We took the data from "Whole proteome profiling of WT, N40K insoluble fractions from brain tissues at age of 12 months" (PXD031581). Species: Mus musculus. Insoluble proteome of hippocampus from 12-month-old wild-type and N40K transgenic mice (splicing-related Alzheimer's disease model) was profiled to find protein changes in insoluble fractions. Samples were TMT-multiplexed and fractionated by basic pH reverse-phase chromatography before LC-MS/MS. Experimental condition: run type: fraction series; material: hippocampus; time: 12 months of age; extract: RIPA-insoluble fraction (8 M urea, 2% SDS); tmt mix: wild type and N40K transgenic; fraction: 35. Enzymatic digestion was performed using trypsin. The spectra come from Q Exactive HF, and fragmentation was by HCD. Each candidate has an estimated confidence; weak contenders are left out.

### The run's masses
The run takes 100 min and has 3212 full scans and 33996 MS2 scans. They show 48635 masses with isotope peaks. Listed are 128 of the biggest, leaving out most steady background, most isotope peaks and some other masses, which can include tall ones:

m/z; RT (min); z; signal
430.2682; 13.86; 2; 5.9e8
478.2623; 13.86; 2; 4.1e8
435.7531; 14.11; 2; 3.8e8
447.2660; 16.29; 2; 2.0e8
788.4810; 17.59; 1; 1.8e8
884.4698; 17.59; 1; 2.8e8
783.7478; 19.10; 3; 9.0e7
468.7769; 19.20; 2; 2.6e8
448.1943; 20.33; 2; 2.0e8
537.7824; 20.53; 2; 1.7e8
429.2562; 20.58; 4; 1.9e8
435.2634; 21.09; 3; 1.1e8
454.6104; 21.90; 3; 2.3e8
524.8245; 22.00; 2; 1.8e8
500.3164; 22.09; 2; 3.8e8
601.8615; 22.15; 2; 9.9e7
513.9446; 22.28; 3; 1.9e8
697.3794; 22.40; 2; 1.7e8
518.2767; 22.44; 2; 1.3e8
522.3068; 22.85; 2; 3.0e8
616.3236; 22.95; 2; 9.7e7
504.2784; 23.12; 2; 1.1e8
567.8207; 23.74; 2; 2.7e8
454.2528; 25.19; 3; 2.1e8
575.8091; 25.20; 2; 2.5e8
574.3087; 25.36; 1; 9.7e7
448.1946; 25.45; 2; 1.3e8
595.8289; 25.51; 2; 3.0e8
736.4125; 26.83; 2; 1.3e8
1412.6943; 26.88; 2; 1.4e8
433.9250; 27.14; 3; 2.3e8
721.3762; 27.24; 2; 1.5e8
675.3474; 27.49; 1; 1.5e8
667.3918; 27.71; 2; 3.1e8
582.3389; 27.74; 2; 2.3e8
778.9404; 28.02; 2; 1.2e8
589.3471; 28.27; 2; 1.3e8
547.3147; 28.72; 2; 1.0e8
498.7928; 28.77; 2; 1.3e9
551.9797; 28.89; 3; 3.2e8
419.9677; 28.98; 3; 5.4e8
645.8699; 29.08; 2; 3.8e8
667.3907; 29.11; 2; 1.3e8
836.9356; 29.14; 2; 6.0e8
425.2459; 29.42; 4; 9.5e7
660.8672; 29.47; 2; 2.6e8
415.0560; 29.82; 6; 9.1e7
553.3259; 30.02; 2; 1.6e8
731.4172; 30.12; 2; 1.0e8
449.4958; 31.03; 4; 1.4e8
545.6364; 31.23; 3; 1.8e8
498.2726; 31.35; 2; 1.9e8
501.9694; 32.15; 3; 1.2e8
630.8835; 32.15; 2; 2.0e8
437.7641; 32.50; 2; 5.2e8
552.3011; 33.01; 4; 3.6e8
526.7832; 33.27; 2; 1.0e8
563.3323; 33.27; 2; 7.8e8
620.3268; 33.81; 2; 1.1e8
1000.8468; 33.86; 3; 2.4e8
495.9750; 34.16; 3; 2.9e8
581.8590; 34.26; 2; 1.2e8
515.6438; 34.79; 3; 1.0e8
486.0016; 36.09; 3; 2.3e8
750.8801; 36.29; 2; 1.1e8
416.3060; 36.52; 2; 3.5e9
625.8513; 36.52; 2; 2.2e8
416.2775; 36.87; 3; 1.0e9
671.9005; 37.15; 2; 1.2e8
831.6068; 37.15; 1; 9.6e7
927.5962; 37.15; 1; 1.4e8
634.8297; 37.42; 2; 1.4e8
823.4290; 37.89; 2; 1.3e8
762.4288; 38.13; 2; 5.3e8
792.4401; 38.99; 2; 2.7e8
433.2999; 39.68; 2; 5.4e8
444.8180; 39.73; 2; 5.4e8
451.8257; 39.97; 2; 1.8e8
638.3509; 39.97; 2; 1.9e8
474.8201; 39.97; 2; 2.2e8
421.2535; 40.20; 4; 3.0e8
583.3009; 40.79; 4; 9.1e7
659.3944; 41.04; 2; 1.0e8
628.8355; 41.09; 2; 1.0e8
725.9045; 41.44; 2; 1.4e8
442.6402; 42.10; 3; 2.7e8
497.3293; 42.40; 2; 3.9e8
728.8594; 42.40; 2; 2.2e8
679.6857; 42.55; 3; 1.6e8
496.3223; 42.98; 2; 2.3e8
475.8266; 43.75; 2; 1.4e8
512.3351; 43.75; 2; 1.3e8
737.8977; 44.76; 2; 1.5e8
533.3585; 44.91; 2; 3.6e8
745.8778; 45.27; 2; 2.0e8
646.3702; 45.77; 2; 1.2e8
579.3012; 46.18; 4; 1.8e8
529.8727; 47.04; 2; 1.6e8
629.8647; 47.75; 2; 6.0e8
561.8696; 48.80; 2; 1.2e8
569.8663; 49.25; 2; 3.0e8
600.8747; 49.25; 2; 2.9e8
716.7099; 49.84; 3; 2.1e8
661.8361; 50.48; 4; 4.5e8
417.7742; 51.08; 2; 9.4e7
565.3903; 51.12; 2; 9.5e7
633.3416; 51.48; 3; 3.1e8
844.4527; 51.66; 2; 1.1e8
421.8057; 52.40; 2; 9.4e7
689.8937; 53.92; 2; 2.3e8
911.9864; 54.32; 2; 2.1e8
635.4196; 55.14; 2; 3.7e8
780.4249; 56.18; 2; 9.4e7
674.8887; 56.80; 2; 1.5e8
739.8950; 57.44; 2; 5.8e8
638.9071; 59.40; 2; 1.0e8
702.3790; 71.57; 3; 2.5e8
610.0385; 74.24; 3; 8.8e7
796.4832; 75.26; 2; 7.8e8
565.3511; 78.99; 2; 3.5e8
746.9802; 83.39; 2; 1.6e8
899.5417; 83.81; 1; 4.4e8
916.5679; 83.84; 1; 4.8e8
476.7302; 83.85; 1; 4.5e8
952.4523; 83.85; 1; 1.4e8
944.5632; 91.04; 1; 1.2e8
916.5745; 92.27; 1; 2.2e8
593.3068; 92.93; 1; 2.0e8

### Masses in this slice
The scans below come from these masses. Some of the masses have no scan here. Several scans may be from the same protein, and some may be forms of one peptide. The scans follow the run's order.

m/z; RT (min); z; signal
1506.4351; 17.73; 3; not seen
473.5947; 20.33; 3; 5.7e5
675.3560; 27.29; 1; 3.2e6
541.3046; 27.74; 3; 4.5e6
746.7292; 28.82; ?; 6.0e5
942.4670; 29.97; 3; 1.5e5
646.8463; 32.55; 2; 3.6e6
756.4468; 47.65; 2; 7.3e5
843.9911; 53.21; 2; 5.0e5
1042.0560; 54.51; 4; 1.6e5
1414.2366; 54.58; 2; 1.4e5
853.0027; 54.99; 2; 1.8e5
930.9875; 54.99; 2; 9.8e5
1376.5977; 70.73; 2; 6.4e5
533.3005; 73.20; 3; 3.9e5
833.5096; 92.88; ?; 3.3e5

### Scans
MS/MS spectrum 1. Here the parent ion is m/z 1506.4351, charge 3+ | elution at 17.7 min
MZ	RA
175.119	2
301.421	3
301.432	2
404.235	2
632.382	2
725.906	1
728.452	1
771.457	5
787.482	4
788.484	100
Call: [TMT6plex]-RK[TMT6plex]IELNSYLQSLM[Oxidation]N[Deamidated]ASTDVAEC[Carbamidomethyl]DLVC[Carbamidomethyl]TFFHPLLR as its M+1 isotope
Probability correct: 25%
Close rivals: [TMT6plex]-RK[TMT6plex]IELNSYLQSLM[Oxidation]NASTDVAEC[Carbamidomethyl]DLVC[Carbamidomethyl]TFFHPLLR as its M+2 isotope (15%); [TMT6plex]-RK[TMT6plex]IELNSYLQ[Deamidated]SLM[Oxidation]NASTDVAEC[Carbamidomethyl]DLVC[Carbamidomethyl]TFFHPLLR as its M+1 isotope (5%); [TMT6plex]-RK[TMT6plex]IELN[Deamidated]SYLQSLM[Oxidation]NASTDVAEC[Carbamidomethyl]DLVC[Carbamidomethyl]TFFHPLLR as its M+1 isotope (5%)
Explained peaks under the best match:
y1	175.119
b9²⁺	788.484

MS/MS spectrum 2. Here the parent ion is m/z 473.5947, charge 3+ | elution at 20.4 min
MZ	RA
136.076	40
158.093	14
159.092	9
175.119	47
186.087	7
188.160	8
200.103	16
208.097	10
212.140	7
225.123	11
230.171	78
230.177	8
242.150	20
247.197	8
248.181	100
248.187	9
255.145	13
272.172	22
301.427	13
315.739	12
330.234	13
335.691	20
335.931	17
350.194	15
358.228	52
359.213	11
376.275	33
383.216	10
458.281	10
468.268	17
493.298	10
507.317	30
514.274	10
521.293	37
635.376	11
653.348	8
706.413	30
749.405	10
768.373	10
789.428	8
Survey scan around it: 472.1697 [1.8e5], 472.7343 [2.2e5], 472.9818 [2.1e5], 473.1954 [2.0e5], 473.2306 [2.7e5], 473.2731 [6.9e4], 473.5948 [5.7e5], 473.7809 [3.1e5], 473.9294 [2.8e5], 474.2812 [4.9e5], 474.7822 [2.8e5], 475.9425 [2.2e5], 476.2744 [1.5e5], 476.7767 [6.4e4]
Call: [TMT6plex]-QYIDGQGRPR
Probability correct: 99%
Close rivals: none in contention
Explained peaks:
immonium Y	136.076
y1-NH3	158.093
y1	175.119
whole tag	230.171
y2-NH3	255.145
y2	272.172
a1	330.234
y6²⁺	335.691
b1	358.228
y4-NH3	468.268
a2	493.298
b2	521.293
y6-NH3	653.348
b4	749.405
y7-NH3	768.373

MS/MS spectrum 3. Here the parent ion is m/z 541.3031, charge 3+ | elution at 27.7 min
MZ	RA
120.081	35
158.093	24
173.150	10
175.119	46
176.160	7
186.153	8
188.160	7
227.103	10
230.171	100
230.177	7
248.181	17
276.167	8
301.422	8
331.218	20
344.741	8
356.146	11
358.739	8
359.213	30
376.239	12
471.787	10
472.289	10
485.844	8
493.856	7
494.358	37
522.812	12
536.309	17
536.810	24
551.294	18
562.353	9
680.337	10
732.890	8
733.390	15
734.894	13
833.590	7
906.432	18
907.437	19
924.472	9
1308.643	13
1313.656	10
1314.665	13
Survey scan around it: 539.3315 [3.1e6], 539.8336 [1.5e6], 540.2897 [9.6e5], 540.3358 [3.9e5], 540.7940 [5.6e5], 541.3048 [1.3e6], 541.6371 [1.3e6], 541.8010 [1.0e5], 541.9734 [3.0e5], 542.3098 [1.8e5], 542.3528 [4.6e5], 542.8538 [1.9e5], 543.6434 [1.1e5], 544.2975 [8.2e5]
Call: [TMT6plex]-EK[TMT6plex]PEEFQTR
Probability correct: 99%
Close rivals: none in contention
Explained peaks:
immonium F	120.081
y1-NH3	158.093
y1	175.119
whole tag	230.171
y2	276.167
a1	331.218
internal-PEE	356.146
b2²⁺	358.739
b1	359.213
b4²⁺	471.787
b4²⁺ isotope	472.289
b5²⁺	536.309
y4	551.294
y5	680.337
y7	906.432
y7 isotope	907.437

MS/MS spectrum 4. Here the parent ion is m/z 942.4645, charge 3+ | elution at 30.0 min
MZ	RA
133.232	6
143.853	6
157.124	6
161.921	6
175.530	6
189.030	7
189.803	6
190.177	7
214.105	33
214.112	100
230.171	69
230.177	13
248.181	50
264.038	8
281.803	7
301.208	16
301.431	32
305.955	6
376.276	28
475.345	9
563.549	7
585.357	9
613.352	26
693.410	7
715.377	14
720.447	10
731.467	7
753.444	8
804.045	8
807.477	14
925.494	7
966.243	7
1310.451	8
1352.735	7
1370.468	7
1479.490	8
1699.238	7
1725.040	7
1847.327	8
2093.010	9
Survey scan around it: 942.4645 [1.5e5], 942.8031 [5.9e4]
Call: none found

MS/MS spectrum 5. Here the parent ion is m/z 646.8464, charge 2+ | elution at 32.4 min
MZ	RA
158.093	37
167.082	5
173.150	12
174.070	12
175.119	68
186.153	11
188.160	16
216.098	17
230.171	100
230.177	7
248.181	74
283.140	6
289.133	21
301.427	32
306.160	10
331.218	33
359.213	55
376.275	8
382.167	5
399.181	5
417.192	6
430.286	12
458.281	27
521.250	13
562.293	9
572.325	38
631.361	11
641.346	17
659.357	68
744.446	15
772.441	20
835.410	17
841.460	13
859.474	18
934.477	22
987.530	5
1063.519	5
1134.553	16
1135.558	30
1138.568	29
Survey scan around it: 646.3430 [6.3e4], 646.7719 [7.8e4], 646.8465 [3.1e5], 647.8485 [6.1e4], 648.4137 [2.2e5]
Call: [TMT6plex]-EVNSLSQMR
Probability correct: 99%
Close rivals: none in contention
Explained peaks:
y1-NH3	158.093
y1	175.119
internal-SQ	216.098
whole tag	230.171
y2-NH3	289.133
y2	306.160
a1	331.218
b1	359.213
y3-NH3	417.192
a2	430.286
b2	458.281
y4	521.250
b3	572.325
a4	631.361
b4-H2O	641.346
b4	659.357
a5	744.446
b5	772.441
y7	835.410
b6-H2O	841.460
b6	859.474
y8	934.477
b7	987.530

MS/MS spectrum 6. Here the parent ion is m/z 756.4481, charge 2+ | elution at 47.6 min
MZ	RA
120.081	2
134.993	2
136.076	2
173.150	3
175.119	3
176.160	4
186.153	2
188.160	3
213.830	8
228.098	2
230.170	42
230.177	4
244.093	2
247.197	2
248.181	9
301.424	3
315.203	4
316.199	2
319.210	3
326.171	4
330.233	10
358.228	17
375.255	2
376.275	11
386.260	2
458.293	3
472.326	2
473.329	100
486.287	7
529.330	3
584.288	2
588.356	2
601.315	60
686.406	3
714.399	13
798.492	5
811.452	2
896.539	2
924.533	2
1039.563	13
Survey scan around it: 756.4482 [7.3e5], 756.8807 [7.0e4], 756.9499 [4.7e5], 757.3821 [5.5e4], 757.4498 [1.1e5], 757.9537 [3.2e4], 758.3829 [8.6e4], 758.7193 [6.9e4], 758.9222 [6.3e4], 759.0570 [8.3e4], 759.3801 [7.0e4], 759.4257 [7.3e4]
Call: [TMT6plex]-QQDLPLDPK[TMT6plex]
Probability correct: 99%
Close rivals: none in contention
Explained peaks:
whole tag	230.170
internal-QD	244.093
internal-DLP	326.171
a1	330.233
b1	358.228
y1	376.275
a2	458.293
y2	473.329
b2	486.287
b3-NH3	584.288
y3	588.356
b3	601.315
a4	686.406
b4	714.399
y5	798.492
b5	811.452
a6	896.539
b6	924.533
b7	1039.563

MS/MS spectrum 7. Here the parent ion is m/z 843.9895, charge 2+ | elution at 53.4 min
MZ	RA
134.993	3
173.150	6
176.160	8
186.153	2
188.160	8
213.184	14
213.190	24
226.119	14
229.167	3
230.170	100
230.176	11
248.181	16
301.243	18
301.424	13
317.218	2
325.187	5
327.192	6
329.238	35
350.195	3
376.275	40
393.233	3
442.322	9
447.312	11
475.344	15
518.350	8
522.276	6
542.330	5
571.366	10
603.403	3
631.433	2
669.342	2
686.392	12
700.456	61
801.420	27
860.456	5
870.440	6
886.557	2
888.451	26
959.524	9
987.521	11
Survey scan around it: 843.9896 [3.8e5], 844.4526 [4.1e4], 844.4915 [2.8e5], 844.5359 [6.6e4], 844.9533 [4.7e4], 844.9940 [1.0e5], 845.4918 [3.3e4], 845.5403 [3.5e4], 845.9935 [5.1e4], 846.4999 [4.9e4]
Call: [TMT6plex]-VLEDN[Deamidated]SVPQVK[TMT6plex]
Probability correct: 99%
Close rivals: none in contention
Explained peaks:
internal-PQ	226.119
whole tag	230.170
a1	301.243
internal-VPQ	325.187
b1	329.238
y1	376.275
b2	442.322
y2	475.344
b3	571.366
y3	603.403
b4	686.392
y4	700.456
b5	801.420
a6	860.456
b6-H2O	870.440
y6	886.557
b6	888.451
a7	959.524
b7	987.521

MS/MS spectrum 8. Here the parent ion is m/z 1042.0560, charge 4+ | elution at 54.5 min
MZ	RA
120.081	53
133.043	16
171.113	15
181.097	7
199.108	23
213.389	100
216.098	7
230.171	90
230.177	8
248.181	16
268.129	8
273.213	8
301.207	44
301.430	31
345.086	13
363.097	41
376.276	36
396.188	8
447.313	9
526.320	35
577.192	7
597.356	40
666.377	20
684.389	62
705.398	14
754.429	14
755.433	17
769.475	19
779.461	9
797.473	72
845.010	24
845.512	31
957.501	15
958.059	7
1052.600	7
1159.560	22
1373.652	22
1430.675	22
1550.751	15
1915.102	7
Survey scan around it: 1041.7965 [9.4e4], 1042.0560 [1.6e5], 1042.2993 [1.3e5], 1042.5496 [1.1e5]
Call: [TMT6plex]-APQASIC[Carbamidomethyl]SDVDGFPTSQATSPEPGK[TMT6plex]K[TMT6plex]DEEAK[TMT6plex] as its M+1 isotope
Probability correct: 90%
Close rivals: none in contention
Explained peaks:
immonium F	120.081
immonium C(cam)	133.043
internal-PT-CO	171.113
internal-PT-H2O	181.097
internal-PT	199.108
internal-SQ	216.098
whole tag	230.171
a1	273.213
b1	301.207
internal-C[Carbamidomethyl]SD-H2O	345.086
internal-C[Carbamidomethyl]SD	363.097
y1	376.276
y2	447.313
b3	526.320
b4	597.356
b5-H2O	666.377
b5	684.389
y4	705.398
a6	769.475
b6-H2O	779.461
b6	797.473
y9²⁺	845.010
y9²⁺ isotope	845.512
b7	957.501
y11²⁺	958.059
b9	1159.560
b11	1373.652
b12	1430.675
y11	1915.102

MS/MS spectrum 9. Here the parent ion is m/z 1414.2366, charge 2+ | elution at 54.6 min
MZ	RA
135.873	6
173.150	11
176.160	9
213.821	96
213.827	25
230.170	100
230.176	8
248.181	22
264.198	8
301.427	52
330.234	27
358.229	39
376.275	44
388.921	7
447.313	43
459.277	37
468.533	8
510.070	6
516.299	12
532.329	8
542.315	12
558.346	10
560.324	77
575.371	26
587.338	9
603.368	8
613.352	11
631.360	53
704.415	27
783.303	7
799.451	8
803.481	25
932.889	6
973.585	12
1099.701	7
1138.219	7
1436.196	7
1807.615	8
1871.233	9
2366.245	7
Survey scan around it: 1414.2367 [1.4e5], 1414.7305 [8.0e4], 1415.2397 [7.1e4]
Call: [TMT6plex]-QTTAPATM[Oxidation]STAASGTTMGLVEQAK[TMT6plex]
Probability correct: 55%
Close rivals: [TMT6plex]-QTTAPATMSTAASGTTM[Oxidation]GLVEQAK[TMT6plex] (35%)
Explained peaks under the best match:
whole tag	230.170
a1	330.234
b1	358.229
y1	376.275
y2	447.313
b2	459.277
a3	532.329
b3-H2O	542.315
y3-NH3	558.346
b3	560.324
y3	575.371
a4	603.368
b4-H2O	613.352
b4	631.360
y4	704.415
b6	799.451
y5	803.481
y7	973.585

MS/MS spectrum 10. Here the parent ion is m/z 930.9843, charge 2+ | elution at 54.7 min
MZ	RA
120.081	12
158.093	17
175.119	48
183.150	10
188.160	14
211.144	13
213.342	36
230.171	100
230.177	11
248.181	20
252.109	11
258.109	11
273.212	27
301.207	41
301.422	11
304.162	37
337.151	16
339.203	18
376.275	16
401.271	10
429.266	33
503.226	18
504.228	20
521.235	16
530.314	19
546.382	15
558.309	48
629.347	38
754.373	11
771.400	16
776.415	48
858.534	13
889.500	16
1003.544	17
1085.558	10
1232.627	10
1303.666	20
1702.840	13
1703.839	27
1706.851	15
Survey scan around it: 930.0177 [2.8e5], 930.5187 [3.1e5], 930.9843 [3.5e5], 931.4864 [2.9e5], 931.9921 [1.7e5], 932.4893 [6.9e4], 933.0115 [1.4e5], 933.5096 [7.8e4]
Call: [TMT6plex]-AQEAFLNSPLQEER
Probability correct: 99%
Close rivals: none in contention
Explained peaks:
immonium F	120.081
y1-NH3	158.093
y1	175.119
internal-PL-CO	183.150
internal-PL	211.144
whole tag	230.171
internal-QE	258.109
a1	273.212
b1	301.207
y2	304.162
internal-PLQ	339.203
a2	401.271
b2	429.266
a3	530.314
b3	558.309
b4	629.347
y6-NH3	754.373
y6	771.400
b5	776.415
b6	889.500
b7	1003.544
y9	1085.558
y10	1232.627
y11	1303.666

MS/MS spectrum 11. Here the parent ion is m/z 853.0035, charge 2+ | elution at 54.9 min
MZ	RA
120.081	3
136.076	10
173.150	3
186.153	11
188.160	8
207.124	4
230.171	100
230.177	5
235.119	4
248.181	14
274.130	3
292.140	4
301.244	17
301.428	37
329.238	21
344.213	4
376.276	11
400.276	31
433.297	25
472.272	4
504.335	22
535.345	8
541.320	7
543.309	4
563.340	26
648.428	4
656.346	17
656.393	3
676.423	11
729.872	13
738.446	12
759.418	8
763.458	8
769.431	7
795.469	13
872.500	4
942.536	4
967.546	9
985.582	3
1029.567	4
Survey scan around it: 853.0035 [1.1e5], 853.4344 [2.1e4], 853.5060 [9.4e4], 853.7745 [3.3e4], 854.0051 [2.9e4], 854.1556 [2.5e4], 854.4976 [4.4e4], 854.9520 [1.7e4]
Call: [TMT6plex]-VAYISFGPHAGK[TMT6plex]
Probability correct: 90%
Close rivals: none in contention
Explained peaks:
immonium F	120.081
immonium Y	136.076
internal-PH-CO	207.124
whole tag	230.171
internal-PH	235.119
internal-GPH	292.140
a1	301.244
b1	329.238
y1	376.276
b2	400.276
y2	433.297
y3	504.335
a3	535.345
b3	563.340
a4	648.428
b4	676.423
y5	738.446
b5	763.458
y6	795.469
y7	942.536
b7	967.546
y8	1029.567

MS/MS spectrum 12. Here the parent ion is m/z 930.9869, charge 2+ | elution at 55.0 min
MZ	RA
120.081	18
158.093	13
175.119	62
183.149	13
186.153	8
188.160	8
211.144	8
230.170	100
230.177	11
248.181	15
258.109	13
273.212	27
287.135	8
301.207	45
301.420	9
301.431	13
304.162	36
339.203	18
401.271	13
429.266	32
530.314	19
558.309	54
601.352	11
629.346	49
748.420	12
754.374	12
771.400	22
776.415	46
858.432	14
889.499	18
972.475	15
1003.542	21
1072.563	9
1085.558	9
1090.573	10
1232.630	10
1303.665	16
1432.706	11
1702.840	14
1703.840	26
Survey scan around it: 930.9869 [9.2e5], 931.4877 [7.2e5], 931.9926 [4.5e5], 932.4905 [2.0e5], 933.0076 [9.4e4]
The same precursor as scan 10 and at about the same time. The peaks in common include that scan's b6, b7, y1, y2, y6, y9, y10 and y11.
Call: [TMT6plex]-AQEAFLNSPLQEER
Probability correct: 99%
Close rivals: none in contention
Explained peaks:
immonium F	120.081
y1-NH3	158.093
y1	175.119
internal-PL-CO	183.149
internal-PL	211.144
whole tag	230.170
internal-QE	258.109
a1	273.212
y2-NH3	287.135
b1	301.207
y2	304.162
internal-PLQ	339.203
a2	401.271
b2	429.266
a3	530.314
b3	558.309
a4	601.352
b4	629.346
a5	748.420
y6-NH3	754.374
y6	771.400
b5	776.415
y7	858.432
b6	889.499
y8	972.475
b7	1003.542
b8-H2O	1072.563
y9	1085.558
b8	1090.573
y10	1232.630
y11	1303.665
y12	1432.706

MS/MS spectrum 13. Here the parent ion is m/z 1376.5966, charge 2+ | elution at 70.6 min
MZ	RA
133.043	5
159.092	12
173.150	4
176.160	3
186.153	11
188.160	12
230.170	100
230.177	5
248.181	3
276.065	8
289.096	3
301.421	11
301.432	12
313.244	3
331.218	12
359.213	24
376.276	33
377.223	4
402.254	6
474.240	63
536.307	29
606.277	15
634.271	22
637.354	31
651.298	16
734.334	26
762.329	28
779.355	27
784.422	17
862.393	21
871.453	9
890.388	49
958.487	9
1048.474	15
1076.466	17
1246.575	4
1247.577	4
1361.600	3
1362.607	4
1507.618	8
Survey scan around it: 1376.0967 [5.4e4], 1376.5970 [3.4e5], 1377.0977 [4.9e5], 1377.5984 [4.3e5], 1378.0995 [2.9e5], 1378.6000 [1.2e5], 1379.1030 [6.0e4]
Call: [TMT6plex]-EDC[Carbamidomethyl]QQWWEDC[Carbamidomethyl]QSSFTC[Carbamidomethyl]K[TMT6plex]
Probability correct: 99%
Close rivals: none in contention
Explained peaks:
immonium C(cam)	133.043
immonium W	159.092
whole tag	230.170
internal-DC[Carbamidomethyl]	276.065
internal-C[Carbamidomethyl]Q	289.096
a1	331.218
b1	359.213
y1	376.276
b2	474.240
y2	536.307
a3	606.277
b3	634.271
y3	637.354
a4	734.334
b4	762.329
y4	784.422
a5	862.393
y5	871.453
b5	890.388
y6	958.487
a6	1048.474
b6	1076.466
y8	1246.575
y8 isotope	1247.577
y9	1361.600
y9 isotope	1362.607

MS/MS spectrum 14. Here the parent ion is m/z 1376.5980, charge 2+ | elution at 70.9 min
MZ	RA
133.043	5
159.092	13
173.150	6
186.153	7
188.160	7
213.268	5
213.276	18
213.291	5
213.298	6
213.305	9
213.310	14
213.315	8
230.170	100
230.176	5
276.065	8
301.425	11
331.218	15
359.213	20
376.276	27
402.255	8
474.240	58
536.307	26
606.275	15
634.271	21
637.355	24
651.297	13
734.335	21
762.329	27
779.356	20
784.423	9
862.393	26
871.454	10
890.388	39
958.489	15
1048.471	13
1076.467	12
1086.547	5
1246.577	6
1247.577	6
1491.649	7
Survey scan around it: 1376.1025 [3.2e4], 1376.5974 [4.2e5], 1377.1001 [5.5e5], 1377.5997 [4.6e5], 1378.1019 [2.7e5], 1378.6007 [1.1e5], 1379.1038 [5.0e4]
The same precursor as scan 13 and at about the same time. Shared peaks include that scan's b6, y1, y2, y3, y4, y5, y6 and y8.
Call: [TMT6plex]-EDC[Carbamidomethyl]QQWWEDC[Carbamidomethyl]QSSFTC[Carbamidomethyl]K[TMT6plex]
Probability correct: 99%
Close rivals: none in contention
Explained peaks:
immonium C(cam)	133.043
immonium W	159.092
whole tag	230.170
internal-DC[Carbamidomethyl]	276.065
a1	331.218
b1	359.213
y1	376.276
b2	474.240
y2	536.307
a3	606.275
b3	634.271
y3	637.355
a4	734.335
b4	762.329
y4	784.423
a5	862.393
y5	871.454
b5	890.388
y6	958.489
a6	1048.471
b6	1076.467
y7	1086.547
y8	1246.577
y8 isotope	1247.577

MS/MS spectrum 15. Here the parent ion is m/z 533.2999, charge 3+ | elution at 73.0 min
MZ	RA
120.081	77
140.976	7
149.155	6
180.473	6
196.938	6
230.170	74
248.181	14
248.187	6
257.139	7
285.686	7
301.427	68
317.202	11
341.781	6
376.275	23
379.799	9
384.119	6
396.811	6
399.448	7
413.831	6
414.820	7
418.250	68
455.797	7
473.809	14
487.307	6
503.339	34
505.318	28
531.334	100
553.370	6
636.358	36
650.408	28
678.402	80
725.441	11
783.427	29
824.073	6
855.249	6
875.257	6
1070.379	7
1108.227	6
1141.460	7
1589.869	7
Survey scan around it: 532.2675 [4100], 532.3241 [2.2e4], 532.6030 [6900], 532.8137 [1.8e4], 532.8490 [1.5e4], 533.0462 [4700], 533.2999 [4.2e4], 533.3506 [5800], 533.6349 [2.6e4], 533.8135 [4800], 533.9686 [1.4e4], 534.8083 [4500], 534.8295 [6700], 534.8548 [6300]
Call: [TMT6plex]-STLFHFMEK[TMT6plex]
Probability correct: 99%
Close rivals: none in contention
Explained peaks:
immonium F	120.081
whole tag	230.170
b1	317.202
y1	376.275
b2	418.250
y2-H2O	487.307
a3	503.339
y2	505.318
b3	531.334
y3	636.358
a4	650.408
b4	678.402
y4	783.427

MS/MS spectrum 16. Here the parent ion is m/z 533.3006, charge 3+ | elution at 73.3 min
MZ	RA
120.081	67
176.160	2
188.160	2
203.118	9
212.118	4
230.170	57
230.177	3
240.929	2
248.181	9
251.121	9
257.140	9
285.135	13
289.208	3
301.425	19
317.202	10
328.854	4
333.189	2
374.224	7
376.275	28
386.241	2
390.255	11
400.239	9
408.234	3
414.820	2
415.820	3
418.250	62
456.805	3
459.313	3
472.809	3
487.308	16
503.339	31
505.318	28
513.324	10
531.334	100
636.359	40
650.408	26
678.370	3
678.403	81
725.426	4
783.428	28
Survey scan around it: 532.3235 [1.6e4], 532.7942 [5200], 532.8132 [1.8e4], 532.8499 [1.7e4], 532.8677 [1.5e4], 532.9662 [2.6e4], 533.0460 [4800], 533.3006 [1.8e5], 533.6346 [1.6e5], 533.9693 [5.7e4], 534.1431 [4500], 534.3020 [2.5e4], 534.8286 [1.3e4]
Same precursor as scan 15 and at about the same time. The peaks in common include that scan's b1, b2, b3, b4, y1, y2, y3 and y4.
Call: [TMT6plex]-STLFHFMEK[TMT6plex]
Probability correct: 99%
Close rivals: none in contention
Explained peaks:
immonium F	120.081
whole tag	230.170
internal-FH-CO	257.140
internal-FH	285.135
a1	289.208
b1	317.202
y1	376.275
a2	390.255
b2-H2O	400.239
b5²⁺	408.234
b2	418.250
y2-H2O	487.308
a3	503.339
y2	505.318
b3-H2O	513.324
b3	531.334
y3	636.359
a4	650.408
b4	678.403
y4	783.428

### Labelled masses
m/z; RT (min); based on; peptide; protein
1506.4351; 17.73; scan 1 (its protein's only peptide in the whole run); [TMT6plex]-RK[TMT6plex]IELNSYLQSLM[Oxidation]N[Deamidated]ASTDVAEC[Carbamidomethyl]DLVC[Carbamidomethyl]TFFHPLLR as its M+1 isotope (only a guess); Pik3c2a, if the peptide is right (rests on one peptide)
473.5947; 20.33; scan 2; [TMT6plex]-QYIDGQGRPR; Camk2b (or a close relative)
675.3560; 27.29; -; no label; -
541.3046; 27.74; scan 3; [TMT6plex]-EK[TMT6plex]PEEFQTR; Ctnna2
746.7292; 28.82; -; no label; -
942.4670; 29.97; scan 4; no label; -
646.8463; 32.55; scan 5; [TMT6plex]-EVNSLSQMR; Jcad
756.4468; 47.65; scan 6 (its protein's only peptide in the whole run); [TMT6plex]-QQDLPLDPK[TMT6plex]; Wdr81 (rests on one peptide)
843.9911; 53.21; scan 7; [TMT6plex]-VLEDN[Deamidated]SVPQVK[TMT6plex]; Pdhb
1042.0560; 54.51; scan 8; [TMT6plex]-APQASIC[Carbamidomethyl]SDVDGFPTSQATSPEPGK[TMT6plex]K[TMT6plex]DEEAK[TMT6plex] as its M+1 isotope; Jcad
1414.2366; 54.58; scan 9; [TMT6plex]-QTTAPATM[Oxidation]STAASGTTMGLVEQAK[TMT6plex] (site uncertain); Camk2b
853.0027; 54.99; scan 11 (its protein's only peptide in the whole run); [TMT6plex]-VAYISFGPHAGK[TMT6plex]; Rpl14 (rests on one peptide)
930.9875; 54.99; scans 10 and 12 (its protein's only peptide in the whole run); [TMT6plex]-AQEAFLNSPLQEER; Ncoa4 (rests on one peptide)
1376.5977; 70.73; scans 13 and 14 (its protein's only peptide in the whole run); [TMT6plex]-EDC[Carbamidomethyl]QQWWEDC[Carbamidomethyl]QSSFTC[Carbamidomethyl]K[TMT6plex]; Folr1 (rests on one peptide)
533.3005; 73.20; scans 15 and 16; [TMT6plex]-STLFHFMEK[TMT6plex]; Jcad
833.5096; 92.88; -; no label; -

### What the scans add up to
- Scans 2 and 9: 2 peptides of Calcium/calmodulin-dependent protein kinase type II subunit beta (Camk2b, P28652). These scans cover residues 319-342 and 500-509 of its 542 residues. 1 of the peptides could also come from a close relative.
- Scans 5, 8, 15 and 16: 3 peptides of Junctional cadherin 5-associated protein (Jcad, Q5DTX6). These scans cover residues 1146-1176, 1181-1189 and 1231-1239 of its 1320 residues.